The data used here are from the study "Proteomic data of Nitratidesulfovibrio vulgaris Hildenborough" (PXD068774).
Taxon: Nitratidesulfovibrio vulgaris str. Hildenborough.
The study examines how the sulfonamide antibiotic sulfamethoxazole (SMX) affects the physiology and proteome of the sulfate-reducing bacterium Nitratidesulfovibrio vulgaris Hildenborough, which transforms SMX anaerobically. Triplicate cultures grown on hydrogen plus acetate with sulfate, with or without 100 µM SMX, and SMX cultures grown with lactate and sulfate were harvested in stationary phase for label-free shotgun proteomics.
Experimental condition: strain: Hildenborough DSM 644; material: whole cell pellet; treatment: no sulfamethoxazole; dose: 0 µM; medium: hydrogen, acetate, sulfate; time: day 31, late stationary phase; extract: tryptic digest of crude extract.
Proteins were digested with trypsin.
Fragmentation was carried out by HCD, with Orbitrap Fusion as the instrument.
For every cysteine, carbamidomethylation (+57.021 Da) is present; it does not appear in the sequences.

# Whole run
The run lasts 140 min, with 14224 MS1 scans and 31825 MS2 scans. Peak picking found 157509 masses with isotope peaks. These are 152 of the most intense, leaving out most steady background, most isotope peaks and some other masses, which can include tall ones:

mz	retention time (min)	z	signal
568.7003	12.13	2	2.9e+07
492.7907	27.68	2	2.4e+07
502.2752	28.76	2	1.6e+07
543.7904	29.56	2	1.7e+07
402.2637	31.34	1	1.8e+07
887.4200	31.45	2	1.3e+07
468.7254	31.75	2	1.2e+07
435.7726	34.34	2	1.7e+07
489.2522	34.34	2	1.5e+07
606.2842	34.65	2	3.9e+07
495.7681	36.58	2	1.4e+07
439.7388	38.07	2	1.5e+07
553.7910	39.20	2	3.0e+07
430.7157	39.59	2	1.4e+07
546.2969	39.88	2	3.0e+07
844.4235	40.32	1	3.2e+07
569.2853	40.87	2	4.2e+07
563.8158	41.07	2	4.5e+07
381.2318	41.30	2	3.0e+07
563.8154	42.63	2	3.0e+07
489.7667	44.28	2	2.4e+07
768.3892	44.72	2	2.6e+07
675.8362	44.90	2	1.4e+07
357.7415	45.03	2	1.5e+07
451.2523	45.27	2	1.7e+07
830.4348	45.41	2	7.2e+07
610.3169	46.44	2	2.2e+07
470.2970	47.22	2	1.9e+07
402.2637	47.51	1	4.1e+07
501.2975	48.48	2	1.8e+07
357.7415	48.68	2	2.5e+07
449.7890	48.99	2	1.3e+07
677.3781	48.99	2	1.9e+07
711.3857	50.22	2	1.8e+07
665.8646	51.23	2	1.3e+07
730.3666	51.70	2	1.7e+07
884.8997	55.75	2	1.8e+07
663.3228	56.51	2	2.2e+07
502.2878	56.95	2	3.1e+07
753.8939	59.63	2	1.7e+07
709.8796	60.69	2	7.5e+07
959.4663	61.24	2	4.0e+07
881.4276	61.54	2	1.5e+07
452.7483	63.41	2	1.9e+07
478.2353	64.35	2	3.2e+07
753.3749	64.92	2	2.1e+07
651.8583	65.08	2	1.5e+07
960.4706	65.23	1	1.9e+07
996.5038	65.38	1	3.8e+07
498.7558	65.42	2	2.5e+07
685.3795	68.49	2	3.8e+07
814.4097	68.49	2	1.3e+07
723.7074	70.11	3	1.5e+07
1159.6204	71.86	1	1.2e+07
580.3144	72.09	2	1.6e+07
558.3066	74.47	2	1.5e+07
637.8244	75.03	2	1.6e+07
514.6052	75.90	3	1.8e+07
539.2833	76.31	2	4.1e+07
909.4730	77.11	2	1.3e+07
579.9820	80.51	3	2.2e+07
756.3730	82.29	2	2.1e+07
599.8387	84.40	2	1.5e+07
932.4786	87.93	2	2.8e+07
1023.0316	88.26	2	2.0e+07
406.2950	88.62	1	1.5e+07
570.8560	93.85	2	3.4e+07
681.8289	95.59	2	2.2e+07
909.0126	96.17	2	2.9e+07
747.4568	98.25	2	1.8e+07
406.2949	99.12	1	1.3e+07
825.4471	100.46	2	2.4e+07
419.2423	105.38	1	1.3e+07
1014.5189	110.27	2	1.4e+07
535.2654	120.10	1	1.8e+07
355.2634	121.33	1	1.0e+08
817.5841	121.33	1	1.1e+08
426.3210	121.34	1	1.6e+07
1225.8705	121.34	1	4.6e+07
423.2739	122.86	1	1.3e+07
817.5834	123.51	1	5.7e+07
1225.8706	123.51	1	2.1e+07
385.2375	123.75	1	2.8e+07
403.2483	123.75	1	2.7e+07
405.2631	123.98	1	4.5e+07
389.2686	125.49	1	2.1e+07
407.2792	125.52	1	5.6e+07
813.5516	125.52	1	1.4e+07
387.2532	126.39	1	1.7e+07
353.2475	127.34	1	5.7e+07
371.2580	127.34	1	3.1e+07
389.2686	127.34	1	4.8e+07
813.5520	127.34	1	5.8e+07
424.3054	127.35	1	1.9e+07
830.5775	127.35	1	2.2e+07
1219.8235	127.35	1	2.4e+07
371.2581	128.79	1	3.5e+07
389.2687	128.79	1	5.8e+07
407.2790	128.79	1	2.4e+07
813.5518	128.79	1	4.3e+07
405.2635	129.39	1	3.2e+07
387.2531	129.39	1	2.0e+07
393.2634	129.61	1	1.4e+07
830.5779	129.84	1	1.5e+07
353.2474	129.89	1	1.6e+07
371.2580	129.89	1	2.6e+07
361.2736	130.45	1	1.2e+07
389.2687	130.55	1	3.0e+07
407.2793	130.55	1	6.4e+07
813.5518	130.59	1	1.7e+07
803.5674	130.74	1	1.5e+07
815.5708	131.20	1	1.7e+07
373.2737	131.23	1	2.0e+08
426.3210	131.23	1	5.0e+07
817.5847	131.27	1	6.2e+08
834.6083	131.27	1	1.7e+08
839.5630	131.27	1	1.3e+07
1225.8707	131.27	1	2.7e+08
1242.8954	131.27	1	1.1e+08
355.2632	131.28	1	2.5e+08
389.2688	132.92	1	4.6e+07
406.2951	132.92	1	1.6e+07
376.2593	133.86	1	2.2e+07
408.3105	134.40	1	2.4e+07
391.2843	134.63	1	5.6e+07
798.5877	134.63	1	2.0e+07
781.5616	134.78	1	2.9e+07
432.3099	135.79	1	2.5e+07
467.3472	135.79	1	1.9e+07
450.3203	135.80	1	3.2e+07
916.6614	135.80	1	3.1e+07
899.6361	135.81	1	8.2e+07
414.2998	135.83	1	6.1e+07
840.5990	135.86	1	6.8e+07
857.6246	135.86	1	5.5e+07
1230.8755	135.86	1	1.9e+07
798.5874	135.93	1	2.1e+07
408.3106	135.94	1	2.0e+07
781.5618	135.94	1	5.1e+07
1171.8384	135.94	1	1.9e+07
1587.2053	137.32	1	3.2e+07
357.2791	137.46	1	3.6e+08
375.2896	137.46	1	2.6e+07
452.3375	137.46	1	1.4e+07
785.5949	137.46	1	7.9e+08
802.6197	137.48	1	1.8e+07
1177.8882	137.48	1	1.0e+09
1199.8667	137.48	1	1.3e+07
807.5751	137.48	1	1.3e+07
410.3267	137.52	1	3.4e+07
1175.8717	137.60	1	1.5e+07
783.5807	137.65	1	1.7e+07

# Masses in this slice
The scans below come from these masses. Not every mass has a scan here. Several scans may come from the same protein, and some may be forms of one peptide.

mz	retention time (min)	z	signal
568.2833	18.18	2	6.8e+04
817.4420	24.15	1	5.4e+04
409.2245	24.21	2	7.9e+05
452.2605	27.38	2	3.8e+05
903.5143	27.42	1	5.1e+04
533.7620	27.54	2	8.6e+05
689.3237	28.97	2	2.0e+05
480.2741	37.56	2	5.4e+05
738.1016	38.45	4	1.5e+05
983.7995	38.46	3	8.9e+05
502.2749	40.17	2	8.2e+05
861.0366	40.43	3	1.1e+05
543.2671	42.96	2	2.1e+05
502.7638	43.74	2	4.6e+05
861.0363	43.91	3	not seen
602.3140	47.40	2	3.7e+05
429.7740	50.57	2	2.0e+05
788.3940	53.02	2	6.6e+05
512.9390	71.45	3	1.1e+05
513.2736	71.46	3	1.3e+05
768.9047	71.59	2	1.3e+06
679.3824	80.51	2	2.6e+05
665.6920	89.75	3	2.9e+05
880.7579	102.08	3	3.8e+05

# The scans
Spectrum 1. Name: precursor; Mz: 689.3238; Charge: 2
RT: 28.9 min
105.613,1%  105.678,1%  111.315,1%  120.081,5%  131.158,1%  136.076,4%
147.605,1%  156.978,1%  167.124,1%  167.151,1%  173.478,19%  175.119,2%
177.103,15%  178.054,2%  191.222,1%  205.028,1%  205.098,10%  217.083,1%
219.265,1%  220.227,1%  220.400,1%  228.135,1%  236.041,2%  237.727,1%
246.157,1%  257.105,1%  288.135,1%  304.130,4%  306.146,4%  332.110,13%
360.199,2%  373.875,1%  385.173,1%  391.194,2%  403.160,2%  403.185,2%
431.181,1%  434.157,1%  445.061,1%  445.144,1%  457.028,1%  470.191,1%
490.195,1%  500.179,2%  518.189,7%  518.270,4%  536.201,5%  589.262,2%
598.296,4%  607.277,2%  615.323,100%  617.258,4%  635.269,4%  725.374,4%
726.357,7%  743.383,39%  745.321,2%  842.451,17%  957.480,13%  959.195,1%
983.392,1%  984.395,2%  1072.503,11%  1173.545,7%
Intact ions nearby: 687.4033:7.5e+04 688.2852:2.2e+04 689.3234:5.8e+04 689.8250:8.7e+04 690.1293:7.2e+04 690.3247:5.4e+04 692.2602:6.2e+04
Peptide call: GFTDDVQPSANAR
Conf.: almost certain, 99%
Not ruled out: nothing close
Protein: MotB protein, putative (DVU_2228, Q729W9)
Labelled peaks: 120.081 F immonium, 175.119 y1, 177.103 a2, 205.098 b2, 217.083 internal-TD, 228.135 internal-VQ, 246.157 y2, 288.135 b3-18, 306.146 b3, 332.110 internal-TDD, 360.199 y3, 403.160 b4-18, 431.181 internal-TDDV, 518.189 b5-18, 518.270 y5, 536.201 b5, 598.296 y6-17, 607.277 a6, 615.323 y6, 617.258 b6-18, 635.269 b6, 725.374 y7-18, 726.357 y7-17, 743.383 y7, 745.321 b7-18, 842.451 y8, 957.480 y9, 1072.503 y10, 1173.545 y11

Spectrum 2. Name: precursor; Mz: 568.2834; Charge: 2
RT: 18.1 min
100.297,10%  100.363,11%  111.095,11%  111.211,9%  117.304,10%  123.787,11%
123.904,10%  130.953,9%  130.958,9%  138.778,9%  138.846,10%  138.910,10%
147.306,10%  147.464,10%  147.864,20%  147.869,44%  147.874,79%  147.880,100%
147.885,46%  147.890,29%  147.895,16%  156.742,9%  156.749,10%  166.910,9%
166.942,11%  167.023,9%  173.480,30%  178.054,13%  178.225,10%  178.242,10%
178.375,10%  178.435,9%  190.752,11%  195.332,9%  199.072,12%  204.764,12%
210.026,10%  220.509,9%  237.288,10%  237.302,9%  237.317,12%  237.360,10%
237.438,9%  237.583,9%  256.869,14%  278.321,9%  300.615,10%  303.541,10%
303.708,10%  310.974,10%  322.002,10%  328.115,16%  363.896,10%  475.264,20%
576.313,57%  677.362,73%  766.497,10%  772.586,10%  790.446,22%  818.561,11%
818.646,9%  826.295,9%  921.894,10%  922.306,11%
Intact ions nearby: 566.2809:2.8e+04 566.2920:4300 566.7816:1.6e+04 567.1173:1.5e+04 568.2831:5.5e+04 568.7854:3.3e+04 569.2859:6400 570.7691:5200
Peptide call: ESELTTSNVR
Conf.: highly likely, 90%
Not ruled out: nothing close
Protein: MotB protein, putative (DVU_2228, Q729W9)
Labelled peaks: 199.072 b2-18, 328.115 b3-18, 475.264 y4, 576.313 y5, 677.362 y6, 790.446 y7

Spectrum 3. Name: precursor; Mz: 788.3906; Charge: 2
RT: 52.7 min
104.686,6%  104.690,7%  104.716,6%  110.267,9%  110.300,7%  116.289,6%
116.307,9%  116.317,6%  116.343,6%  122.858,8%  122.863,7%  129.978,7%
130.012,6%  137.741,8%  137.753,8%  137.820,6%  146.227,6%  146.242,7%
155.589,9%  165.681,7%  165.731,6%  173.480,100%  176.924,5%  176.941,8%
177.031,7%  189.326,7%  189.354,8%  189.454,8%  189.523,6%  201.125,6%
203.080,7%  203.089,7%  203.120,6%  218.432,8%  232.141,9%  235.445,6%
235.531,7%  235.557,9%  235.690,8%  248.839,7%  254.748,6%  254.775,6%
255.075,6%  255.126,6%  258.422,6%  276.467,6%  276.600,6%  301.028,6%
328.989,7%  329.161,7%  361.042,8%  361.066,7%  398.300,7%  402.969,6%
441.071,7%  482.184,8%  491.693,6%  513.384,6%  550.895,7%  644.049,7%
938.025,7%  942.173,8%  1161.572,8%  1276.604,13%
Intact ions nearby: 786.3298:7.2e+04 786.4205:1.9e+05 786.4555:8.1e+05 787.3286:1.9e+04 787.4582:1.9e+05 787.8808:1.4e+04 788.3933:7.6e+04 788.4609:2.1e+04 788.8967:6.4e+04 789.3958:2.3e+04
Peptide call: VTVDCGDNSGLLIGR
Conf.: more likely than not, 65%
Not ruled out: another sequence or form (less likely, 35%)
Protein: RNA-binding protein KhpB (khpB, Q72D52), if the peptide is right
Labelled peaks: 201.125 b2, 232.141 y2, 1161.572 y11, 1276.604 y12

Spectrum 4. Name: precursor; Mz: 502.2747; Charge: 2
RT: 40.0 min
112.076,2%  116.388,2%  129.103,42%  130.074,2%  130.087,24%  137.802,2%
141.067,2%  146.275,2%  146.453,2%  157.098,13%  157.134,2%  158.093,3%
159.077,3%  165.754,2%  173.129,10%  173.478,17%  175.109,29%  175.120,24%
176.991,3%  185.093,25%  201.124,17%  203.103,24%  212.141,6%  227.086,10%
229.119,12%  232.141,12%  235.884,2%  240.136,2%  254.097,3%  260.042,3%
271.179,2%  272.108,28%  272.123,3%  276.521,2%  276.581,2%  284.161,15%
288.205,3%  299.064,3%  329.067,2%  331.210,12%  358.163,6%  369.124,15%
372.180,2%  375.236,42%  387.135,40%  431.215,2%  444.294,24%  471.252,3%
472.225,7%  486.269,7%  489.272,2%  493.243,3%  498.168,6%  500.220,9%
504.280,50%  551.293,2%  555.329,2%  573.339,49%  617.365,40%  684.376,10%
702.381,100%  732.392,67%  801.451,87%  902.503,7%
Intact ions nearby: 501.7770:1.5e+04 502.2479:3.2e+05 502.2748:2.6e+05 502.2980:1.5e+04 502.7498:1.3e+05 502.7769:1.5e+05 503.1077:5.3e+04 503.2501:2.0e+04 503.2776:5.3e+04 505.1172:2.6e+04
Peptide call: TTVEELVGR
Conf.: almost certain, 99%
Not ruled out: nothing close
Protein: RNA-binding protein KhpB (khpB, Q72D52)
Labelled peaks: 129.103 internal-VG-28, 157.098 internal-VG, 158.093 y1-17, 173.129 internal-TV-28, 175.109 a2, 175.120 y1, 185.093 b2-18, 201.124 internal-TV, 203.103 b2, 229.119 internal-VE, 232.141 y2, 284.161 b3-18, 331.210 y3, 358.163 internal-VEE, 372.180 internal-EEL, 431.215 b4, 444.294 y4, 555.329 y5-18, 573.339 y5, 684.376 y6-18, 702.381 y6, 801.451 y7, 902.503 y8

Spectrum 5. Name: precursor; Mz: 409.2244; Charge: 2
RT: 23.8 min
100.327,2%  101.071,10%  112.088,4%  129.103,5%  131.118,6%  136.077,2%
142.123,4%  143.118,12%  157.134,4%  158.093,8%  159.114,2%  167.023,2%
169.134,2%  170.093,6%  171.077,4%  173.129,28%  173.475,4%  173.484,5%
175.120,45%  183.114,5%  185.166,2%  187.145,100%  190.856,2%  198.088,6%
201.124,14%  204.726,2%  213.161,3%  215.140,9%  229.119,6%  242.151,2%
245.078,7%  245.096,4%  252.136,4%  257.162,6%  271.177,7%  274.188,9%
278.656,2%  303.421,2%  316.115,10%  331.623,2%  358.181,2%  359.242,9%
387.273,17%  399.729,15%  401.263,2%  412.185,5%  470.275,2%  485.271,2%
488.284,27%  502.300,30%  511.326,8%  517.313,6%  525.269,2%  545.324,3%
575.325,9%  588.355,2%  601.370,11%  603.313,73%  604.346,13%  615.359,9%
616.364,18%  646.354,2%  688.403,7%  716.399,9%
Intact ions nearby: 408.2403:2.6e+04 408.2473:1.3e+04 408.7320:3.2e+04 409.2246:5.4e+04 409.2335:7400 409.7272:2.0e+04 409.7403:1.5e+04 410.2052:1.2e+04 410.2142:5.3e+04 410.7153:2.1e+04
Peptide call: TLDEAIR
Conf.: almost certain, 98%
Not ruled out: nothing close
Protein: RNA-binding protein KhpB (khpB, Q72D52)
Labelled peaks: 112.088 R-17 immonium, 158.093 y1-17, 175.120 y1, 187.145 a2, 201.124 internal-LD-28, 215.140 b2, 229.119 internal-LD, 245.078 internal-DE, 271.177 y2-17, 316.115 internal-DEA, 359.242 y3, 470.275 y4-18, 488.284 y4, 603.313 y5, 716.399 y6

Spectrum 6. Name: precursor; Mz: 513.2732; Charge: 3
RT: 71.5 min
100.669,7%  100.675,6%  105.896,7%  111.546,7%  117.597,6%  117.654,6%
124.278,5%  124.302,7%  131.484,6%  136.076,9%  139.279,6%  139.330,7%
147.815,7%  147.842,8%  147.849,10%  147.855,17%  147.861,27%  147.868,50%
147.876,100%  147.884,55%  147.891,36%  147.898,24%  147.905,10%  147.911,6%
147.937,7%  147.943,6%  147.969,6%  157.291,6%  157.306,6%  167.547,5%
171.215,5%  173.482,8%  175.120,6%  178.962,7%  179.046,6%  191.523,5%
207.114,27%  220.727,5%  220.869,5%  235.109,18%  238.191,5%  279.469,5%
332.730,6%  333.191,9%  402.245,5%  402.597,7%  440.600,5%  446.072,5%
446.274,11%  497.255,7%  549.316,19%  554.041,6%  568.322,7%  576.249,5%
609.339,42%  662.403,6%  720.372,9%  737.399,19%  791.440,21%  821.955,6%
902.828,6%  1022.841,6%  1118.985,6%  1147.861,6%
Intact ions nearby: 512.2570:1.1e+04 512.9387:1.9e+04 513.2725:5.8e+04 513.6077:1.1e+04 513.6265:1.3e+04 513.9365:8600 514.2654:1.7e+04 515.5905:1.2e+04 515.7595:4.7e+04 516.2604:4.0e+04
Peptide call: EGQTLASIQYLASR isolated at M+1
Conf.: highly likely, 90%
Not ruled out: nothing close
Protein: RNA-binding protein KhpB (khpB, Q72D52)
Labelled peaks: 136.076 Y immonium, 175.120 y1, 333.191 y3, 446.274 y4, 609.339 y5, 720.372 y6-17, 737.399 y6

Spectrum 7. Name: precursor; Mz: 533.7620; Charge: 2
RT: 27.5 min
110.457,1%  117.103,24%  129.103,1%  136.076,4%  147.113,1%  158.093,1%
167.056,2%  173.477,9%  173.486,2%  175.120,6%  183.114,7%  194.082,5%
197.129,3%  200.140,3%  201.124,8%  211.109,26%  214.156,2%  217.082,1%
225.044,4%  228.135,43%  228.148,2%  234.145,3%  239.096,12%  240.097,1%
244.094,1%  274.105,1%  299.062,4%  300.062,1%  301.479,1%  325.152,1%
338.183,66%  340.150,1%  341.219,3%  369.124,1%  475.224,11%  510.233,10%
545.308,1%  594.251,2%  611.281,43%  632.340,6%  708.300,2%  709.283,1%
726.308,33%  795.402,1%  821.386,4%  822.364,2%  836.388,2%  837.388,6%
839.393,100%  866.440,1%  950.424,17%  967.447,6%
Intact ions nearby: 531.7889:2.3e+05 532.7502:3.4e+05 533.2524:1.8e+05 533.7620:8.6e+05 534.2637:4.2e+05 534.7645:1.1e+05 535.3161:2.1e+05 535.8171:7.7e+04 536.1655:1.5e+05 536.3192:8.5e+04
Peptide call: VQLDTGDYR
Conf.: almost certain, 99%
Not ruled out: nothing close
Protein: RNA-binding protein KhpB (khpB, Q72D52)
Labelled peaks: 136.076 Y immonium, 158.093 y1-17, 175.120 y1, 200.140 a2, 211.109 b2-17, 217.082 internal-DT, 228.135 b2, 274.105 internal-DTG, 338.183 y2, 341.219 b3, 475.224 y8-18^2, 510.233 y4, 594.251 y5-17, 611.281 y5, 708.300 y6-18, 709.283 y6-17, 726.308 y6, 821.386 y7-18, 822.364 y7-17, 839.393 y7, 950.424 y8-17, 967.447 y8

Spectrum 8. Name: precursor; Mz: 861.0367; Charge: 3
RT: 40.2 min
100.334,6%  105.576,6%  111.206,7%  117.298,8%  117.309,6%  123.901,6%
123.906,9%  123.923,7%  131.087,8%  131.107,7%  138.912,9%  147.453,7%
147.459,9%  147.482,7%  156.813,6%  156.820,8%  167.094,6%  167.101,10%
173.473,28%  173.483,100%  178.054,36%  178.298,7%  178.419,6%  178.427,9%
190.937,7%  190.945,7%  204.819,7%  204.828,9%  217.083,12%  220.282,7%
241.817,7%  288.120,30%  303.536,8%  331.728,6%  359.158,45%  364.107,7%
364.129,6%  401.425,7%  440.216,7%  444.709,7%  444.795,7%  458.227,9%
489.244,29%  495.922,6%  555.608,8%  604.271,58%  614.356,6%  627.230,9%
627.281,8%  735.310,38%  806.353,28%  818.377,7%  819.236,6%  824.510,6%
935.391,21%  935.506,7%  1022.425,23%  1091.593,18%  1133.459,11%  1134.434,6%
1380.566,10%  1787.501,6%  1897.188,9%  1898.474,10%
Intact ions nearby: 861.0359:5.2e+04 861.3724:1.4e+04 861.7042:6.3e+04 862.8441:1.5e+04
Peptide call: SEAAVAESDAGAAATEQSEAMDGEQR
Conf.: highly likely, 90%
Not ruled out: nothing close
Protein: RNA-binding protein KhpB (khpB, Q72D52)
Labelled peaks: 217.083 b2, 288.120 b3, 359.158 b4, 440.216 b5-18, 458.227 b5, 489.244 y4, 604.271 y5, 735.310 y6, 806.353 y7, 935.391 y8, 1022.425 y9, 1133.459 y10-17, 1380.566 y12

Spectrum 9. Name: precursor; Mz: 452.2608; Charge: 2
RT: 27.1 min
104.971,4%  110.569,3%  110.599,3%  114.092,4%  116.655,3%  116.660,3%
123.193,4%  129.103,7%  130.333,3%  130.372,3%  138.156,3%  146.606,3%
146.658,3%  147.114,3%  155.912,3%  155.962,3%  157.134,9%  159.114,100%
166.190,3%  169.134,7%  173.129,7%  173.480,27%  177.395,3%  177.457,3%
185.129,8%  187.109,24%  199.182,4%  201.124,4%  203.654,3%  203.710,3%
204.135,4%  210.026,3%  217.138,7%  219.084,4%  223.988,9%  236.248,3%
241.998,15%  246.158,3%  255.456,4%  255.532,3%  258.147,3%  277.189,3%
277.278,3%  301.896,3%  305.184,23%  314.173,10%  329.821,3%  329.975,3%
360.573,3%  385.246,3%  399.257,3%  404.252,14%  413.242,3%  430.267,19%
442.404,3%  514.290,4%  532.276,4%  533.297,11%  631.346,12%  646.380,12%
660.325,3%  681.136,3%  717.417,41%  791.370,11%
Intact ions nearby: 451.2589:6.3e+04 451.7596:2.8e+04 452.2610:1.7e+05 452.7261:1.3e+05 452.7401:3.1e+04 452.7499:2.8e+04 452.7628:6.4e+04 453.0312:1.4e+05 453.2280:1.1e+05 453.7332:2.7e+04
Peptide call: SVALEVTGK
Conf.: almost certain, 99%
Not ruled out: nothing close
Protein: RNA-binding protein KhpB (khpB, Q72D52)
Labelled peaks: 129.103 y1-18, 147.114 y1, 157.134 internal-AL-28, 159.114 a2, 173.129 internal-VT-28, 185.129 internal-AL, 187.109 b2, 201.124 internal-VT, 204.135 y2, 258.147 b3, 305.184 y3, 314.173 internal-ALE, 404.252 y4, 413.242 internal-VALE, 533.297 y5, 646.380 y6, 717.417 y7

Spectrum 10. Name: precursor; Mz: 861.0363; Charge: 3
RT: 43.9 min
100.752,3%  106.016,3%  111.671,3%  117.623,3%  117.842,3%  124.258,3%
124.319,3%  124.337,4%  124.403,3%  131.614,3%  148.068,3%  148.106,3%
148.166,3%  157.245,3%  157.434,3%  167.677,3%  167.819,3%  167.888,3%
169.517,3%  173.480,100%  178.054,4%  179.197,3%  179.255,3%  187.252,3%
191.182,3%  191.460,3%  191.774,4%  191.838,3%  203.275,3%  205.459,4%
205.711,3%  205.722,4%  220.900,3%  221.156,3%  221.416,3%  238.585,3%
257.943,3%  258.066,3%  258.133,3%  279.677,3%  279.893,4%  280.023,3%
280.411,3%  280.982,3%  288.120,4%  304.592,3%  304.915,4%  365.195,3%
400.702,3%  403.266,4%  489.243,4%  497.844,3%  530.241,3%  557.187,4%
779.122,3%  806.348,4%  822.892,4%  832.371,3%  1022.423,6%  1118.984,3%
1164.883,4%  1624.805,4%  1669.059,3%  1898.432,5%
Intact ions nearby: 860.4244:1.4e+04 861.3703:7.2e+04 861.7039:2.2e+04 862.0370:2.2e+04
The same precursor as scan 8, but 4 min later. Recurring here: that scan's b3, y4, y7 and y9.
Peptide call: SEAAVAESDAGAAATEQSEAMDGEQR
Conf.: about even, 60%
Not ruled out: another sequence or form (about even, 40%)
Protein: RNA-binding protein KhpB (khpB, Q72D52), if the peptide is right
Labelled peaks: 288.120 b3, 489.243 y4, 806.348 y7, 1022.423 y9

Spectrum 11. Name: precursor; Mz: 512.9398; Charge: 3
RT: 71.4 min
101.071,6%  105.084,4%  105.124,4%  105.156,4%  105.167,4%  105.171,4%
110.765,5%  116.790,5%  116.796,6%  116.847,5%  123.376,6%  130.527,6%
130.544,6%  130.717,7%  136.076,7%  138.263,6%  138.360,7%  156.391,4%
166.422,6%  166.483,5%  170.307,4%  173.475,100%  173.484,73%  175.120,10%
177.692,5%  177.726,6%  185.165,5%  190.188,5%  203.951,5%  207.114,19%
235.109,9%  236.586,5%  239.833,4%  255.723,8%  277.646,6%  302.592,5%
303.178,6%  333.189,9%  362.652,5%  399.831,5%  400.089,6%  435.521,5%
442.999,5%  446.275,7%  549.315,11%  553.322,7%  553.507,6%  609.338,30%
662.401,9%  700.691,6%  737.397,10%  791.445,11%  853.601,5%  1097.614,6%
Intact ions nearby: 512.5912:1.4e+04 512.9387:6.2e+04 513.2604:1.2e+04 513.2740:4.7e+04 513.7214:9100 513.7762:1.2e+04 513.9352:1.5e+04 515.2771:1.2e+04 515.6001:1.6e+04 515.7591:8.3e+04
Peptide call: EGQTLASIQYLASR
Conf.: highly likely, 90%
Not ruled out: nothing close
Protein: RNA-binding protein KhpB (khpB, Q72D52)
Labelled peaks: 101.071 Q immonium, 136.076 Y immonium, 175.120 y1, 333.189 y3, 446.275 y4, 609.338 y5, 737.397 y6

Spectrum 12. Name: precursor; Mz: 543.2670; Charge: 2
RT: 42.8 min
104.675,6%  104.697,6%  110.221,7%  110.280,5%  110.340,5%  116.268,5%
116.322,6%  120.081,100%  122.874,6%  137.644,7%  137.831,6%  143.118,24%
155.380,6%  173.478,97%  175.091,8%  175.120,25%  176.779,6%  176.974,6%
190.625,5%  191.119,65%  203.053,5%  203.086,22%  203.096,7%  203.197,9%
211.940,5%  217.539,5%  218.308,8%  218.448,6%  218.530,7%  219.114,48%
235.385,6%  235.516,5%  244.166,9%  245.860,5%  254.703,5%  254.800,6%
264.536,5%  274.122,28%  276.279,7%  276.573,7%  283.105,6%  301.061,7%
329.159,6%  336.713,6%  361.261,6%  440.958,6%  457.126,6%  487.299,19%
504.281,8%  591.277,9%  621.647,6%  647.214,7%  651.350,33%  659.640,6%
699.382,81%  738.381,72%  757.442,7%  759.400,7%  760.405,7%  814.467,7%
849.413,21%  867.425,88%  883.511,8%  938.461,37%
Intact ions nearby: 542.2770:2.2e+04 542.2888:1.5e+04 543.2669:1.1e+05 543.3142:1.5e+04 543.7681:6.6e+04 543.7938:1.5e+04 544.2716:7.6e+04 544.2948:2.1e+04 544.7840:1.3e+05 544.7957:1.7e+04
Peptide call: FAESFETVR
Conf.: almost certain, 99%
Not ruled out: nothing close
Protein: MotB protein, putative (DVU_2228, Q729W9)
Labelled peaks: 120.081 F immonium, 175.120 y1, 191.119 a2, 219.114 b2, 504.281 y4, 651.350 y5, 738.381 y6, 849.413 y7-18, 867.425 y7, 938.461 y8

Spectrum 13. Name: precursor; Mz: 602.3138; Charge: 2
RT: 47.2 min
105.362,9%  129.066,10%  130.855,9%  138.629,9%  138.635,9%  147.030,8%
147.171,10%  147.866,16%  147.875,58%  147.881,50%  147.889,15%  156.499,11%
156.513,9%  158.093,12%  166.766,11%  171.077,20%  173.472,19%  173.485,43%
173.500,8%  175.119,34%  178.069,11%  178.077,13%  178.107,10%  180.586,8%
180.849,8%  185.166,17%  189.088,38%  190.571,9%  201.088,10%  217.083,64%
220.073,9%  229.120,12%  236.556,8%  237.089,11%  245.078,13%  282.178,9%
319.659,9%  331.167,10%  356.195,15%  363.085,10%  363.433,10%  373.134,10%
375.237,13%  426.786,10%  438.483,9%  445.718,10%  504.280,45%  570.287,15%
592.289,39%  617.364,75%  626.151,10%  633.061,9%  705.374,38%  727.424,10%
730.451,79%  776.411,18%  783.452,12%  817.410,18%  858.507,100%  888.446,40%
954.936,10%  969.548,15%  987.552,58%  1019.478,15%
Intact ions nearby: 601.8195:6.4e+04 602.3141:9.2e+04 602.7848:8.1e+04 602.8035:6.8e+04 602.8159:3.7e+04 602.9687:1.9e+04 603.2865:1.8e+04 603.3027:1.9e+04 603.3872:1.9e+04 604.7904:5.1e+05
Peptide call: TDEGALLETVR
Conf.: almost certain, 99%
Not ruled out: nothing close
Protein: MotB protein, putative (DVU_2228, Q729W9)
Labelled peaks: 129.066 internal-GA, 158.093 y1-17, 175.119 y1, 189.088 a2, 217.083 b2, 245.078 internal-DE, 373.134 internal-DEGA, 375.237 y3, 504.280 y4, 617.364 y5, 730.451 y6, 858.507 y8, 969.548 y9-18, 987.552 y9

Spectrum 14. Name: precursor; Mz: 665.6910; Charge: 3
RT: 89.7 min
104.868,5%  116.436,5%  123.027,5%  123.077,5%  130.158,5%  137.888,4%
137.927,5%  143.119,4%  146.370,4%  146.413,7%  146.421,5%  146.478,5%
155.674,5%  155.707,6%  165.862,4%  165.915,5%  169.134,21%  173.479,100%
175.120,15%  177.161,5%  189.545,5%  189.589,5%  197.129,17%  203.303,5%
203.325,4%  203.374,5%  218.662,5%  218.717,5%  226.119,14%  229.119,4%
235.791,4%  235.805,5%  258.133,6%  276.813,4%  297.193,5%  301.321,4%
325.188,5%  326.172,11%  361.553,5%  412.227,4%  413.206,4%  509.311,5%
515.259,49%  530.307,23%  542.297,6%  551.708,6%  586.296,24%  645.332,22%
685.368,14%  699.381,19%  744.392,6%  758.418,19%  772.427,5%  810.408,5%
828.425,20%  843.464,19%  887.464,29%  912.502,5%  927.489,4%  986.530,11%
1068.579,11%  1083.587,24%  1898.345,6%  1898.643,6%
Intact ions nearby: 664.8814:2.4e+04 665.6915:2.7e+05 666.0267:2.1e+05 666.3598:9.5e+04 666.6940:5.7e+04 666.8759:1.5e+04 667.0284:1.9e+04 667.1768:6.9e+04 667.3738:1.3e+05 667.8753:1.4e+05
Peptide call: VPSEVLFAPGAVELAPGADR
Conf.: almost certain, 99%
Not ruled out: nothing close
Protein: MotB protein, putative (DVU_2228, Q729W9)
Labelled peaks: 169.134 a2, 175.120 y1, 197.129 b2, 226.119 internal-APG, 258.133 y5^2, 325.188 internal-PGAV, 413.206 b4, 515.259 y5, 586.296 y6, 699.381 y7, 772.427 b7, 810.408 y8-18, 828.425 y8, 843.464 b8, 927.489 y9, 1068.579 b11

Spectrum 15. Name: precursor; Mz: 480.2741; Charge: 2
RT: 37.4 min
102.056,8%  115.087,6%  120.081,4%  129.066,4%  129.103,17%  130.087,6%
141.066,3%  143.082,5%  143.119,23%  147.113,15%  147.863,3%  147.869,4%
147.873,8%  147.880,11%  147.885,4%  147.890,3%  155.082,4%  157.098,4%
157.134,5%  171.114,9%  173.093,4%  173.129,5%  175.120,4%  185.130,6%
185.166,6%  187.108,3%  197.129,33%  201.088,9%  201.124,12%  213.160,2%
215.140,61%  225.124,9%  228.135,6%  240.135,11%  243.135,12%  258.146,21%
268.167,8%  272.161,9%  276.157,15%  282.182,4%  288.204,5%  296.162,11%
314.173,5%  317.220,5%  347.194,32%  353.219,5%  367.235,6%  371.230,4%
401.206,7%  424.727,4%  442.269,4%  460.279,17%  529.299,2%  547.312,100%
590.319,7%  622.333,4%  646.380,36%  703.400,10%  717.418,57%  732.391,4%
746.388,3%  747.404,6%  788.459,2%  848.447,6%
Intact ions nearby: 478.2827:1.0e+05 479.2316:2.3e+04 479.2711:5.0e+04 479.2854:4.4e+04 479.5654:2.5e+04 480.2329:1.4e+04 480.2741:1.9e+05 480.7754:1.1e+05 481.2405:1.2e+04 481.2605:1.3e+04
Peptide call: ELAVSLAEK
Conf.: almost certain, 99%
Not ruled out: nothing close
Protein: RNA-binding protein KhpB (khpB, Q72D52)
Labelled peaks: 102.056 a1, 129.103 y1-18, 130.087 y1-17, 143.119 internal-AV-28, 147.113 y1, 157.134 internal-LA-28, 171.114 internal-AV, 173.093 internal-AE-28, 173.129 internal-SL-28, 185.130 internal-LA, 187.108 internal-VS, 201.088 internal-AE, 201.124 internal-SL, 215.140 a2, 225.124 b2-18, 243.135 b2, 258.146 y2-18, 272.161 internal-SLA, 276.157 y2, 296.162 b3-18, 314.173 b3, 347.194 y3, 371.230 internal-LAVS, 401.206 internal-SLAE, 442.269 y4-18, 460.279 y4, 529.299 y5-18, 547.312 y5, 646.380 y6, 717.418 y7

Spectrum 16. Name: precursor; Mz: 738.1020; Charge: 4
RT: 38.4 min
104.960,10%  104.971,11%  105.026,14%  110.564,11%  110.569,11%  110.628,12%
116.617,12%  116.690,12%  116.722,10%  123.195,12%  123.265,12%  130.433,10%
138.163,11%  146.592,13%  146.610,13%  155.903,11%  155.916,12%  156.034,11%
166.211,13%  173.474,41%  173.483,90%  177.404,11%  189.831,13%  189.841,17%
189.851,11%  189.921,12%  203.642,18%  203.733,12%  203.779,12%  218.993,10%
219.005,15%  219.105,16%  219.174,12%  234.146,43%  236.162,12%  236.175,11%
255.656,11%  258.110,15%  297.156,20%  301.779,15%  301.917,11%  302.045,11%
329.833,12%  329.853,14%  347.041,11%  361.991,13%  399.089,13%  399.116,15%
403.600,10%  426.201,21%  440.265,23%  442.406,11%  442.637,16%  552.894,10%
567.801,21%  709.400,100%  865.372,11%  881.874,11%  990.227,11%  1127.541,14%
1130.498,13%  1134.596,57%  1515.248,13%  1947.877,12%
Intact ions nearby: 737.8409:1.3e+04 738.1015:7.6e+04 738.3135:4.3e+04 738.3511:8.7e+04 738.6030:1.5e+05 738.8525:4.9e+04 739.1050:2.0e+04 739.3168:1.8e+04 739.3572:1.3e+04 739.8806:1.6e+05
Peptide call: AAQEATGTAEAEAQGTADAAPAQEPATPAPR
Conf.: about even, 60%
Not ruled out: another sequence or form (about even, 40%)
Protein: RNA-binding protein KhpB (khpB, Q72D52), if the peptide is right
Labelled peaks: 440.265 y4, 567.801 y11^2, 709.400 y7, 1130.498 b12, 1134.596 y11

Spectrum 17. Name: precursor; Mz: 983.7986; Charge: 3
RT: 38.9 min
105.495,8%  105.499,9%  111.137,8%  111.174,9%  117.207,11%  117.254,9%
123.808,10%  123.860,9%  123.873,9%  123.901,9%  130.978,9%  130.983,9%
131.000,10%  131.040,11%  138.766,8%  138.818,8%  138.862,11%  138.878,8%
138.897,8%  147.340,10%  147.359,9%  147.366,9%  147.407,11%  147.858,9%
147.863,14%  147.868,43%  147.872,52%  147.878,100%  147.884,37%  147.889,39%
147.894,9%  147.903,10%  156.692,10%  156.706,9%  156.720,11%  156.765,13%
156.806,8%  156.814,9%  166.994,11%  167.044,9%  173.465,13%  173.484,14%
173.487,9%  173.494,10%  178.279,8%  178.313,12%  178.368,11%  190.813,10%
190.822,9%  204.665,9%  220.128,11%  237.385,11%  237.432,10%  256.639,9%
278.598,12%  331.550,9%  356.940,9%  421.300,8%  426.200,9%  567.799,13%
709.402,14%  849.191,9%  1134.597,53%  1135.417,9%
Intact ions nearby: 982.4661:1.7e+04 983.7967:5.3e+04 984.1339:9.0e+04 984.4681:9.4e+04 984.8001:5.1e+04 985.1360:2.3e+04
Peptide call: AAQEATGTAEAEAQGTADAAPAQEPATPAPR
Conf.: about even, 60%
Not ruled out: another sequence or form (about even, 40%)
Protein: RNA-binding protein KhpB (khpB, Q72D52), if the peptide is right
Labelled peaks: 567.799 y11^2, 709.402 y7, 1134.597 y11

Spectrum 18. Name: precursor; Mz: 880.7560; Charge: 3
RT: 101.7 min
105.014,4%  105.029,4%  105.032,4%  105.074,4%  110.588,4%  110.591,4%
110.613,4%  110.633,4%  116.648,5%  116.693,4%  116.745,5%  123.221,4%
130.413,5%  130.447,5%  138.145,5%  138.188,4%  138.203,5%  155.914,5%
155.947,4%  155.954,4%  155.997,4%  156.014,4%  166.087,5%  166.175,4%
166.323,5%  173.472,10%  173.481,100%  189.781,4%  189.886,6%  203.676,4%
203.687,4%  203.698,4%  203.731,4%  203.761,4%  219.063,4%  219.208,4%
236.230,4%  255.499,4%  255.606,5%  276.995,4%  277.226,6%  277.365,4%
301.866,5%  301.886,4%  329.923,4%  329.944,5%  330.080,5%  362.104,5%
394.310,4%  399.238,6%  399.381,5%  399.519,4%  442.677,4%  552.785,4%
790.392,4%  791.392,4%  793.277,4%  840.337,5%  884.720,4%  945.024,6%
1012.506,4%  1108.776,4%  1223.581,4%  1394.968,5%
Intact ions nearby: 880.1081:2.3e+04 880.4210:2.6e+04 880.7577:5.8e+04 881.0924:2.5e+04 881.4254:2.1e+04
Peptide call: no peptide assigned

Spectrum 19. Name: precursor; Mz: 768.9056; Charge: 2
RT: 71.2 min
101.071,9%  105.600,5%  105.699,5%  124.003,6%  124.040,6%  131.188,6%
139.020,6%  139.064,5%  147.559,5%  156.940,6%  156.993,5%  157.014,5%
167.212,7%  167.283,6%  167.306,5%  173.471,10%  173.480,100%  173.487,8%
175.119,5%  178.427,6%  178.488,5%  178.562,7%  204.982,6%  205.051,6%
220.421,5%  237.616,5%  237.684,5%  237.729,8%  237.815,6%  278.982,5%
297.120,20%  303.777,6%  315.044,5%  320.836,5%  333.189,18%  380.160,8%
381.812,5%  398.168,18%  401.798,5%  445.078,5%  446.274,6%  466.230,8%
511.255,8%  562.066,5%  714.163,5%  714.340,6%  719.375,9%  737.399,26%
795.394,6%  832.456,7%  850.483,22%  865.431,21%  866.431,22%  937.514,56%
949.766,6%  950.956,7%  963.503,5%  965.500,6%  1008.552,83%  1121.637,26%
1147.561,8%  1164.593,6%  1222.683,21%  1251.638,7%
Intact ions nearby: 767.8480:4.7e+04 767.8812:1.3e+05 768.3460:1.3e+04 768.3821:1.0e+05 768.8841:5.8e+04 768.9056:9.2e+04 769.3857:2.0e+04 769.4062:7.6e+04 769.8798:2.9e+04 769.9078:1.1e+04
The same neutral mass as scan 11, in a different charge state and at about the same time. The peaks in common include scan 11's y1, y3, y4 and y6.
Peptide call: EGQTLASIQYLASR
Conf.: almost certain, 99%
Not ruled out: nothing close
Protein: RNA-binding protein KhpB (khpB, Q72D52)
Labelled peaks: 101.071 Q immonium, 175.119 y1, 297.120 b3-18, 333.189 y3, 398.168 b4-18, 446.274 y4, 511.255 b5-18, 737.399 y6, 850.483 y7, 937.514 y8, 1008.552 y9, 1121.637 y10, 1222.683 y11

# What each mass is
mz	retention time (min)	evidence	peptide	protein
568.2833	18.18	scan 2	ESELTTSNVR	MotB protein, putative (Q729W9)
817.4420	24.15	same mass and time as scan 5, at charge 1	TLDEAIR	khpB
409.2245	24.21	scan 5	TLDEAIR	khpB
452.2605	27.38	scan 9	SVALEVTGK	khpB
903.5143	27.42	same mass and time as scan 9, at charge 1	SVALEVTGK	khpB
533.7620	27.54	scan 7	VQLDTGDYR	khpB
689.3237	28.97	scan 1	GFTDDVQPSANAR	MotB protein, putative (Q729W9)
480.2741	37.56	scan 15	ELAVSLAEK	khpB
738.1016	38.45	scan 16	AAQEATGTAEAEAQGTADAAPAQEPATPAPR (uncertain)	khpB, if the peptide is right
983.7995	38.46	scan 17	AAQEATGTAEAEAQGTADAAPAQEPATPAPR (uncertain)	khpB, if the peptide is right
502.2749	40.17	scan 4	TTVEELVGR	khpB
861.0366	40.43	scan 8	SEAAVAESDAGAAATEQSEAMDGEQR	khpB
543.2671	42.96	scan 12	FAESFETVR	MotB protein, putative (Q729W9)
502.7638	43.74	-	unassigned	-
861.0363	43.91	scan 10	SEAAVAESDAGAAATEQSEAMDGEQR (uncertain)	khpB, if the peptide is right
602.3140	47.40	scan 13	TDEGALLETVR	MotB protein, putative (Q729W9)
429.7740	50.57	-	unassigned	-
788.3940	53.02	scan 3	VTVDCGDNSGLLIGR (uncertain)	khpB, if the peptide is right
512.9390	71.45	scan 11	EGQTLASIQYLASR	khpB
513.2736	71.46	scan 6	EGQTLASIQYLASR isolated at M+1	khpB
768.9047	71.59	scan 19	EGQTLASIQYLASR	khpB
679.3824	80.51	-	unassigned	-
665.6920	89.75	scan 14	VPSEVLFAPGAVELAPGADR	MotB protein, putative (Q729W9)
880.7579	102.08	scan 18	unassigned	-

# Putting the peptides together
- Scans 1, 2, 12, 13 and 14: 5 peptides of MotB protein, putative (DVU_2228, Q729W9). These scans cover residues 50-58, 65-85, 127-146 and 167-179 of its 244 residues.
- Scans 4, 5, 6, 7, 8, 9, 11, 15 and 19: 7 peptides of RNA-binding protein KhpB (khpB, Q72D52). These scans cover residues 11-17, 62-70, 144-169, 280-288, 325-338, 350-358 and 367-375 of its 430 residues. Scans 3, 10, 16 and 17 may belong here too.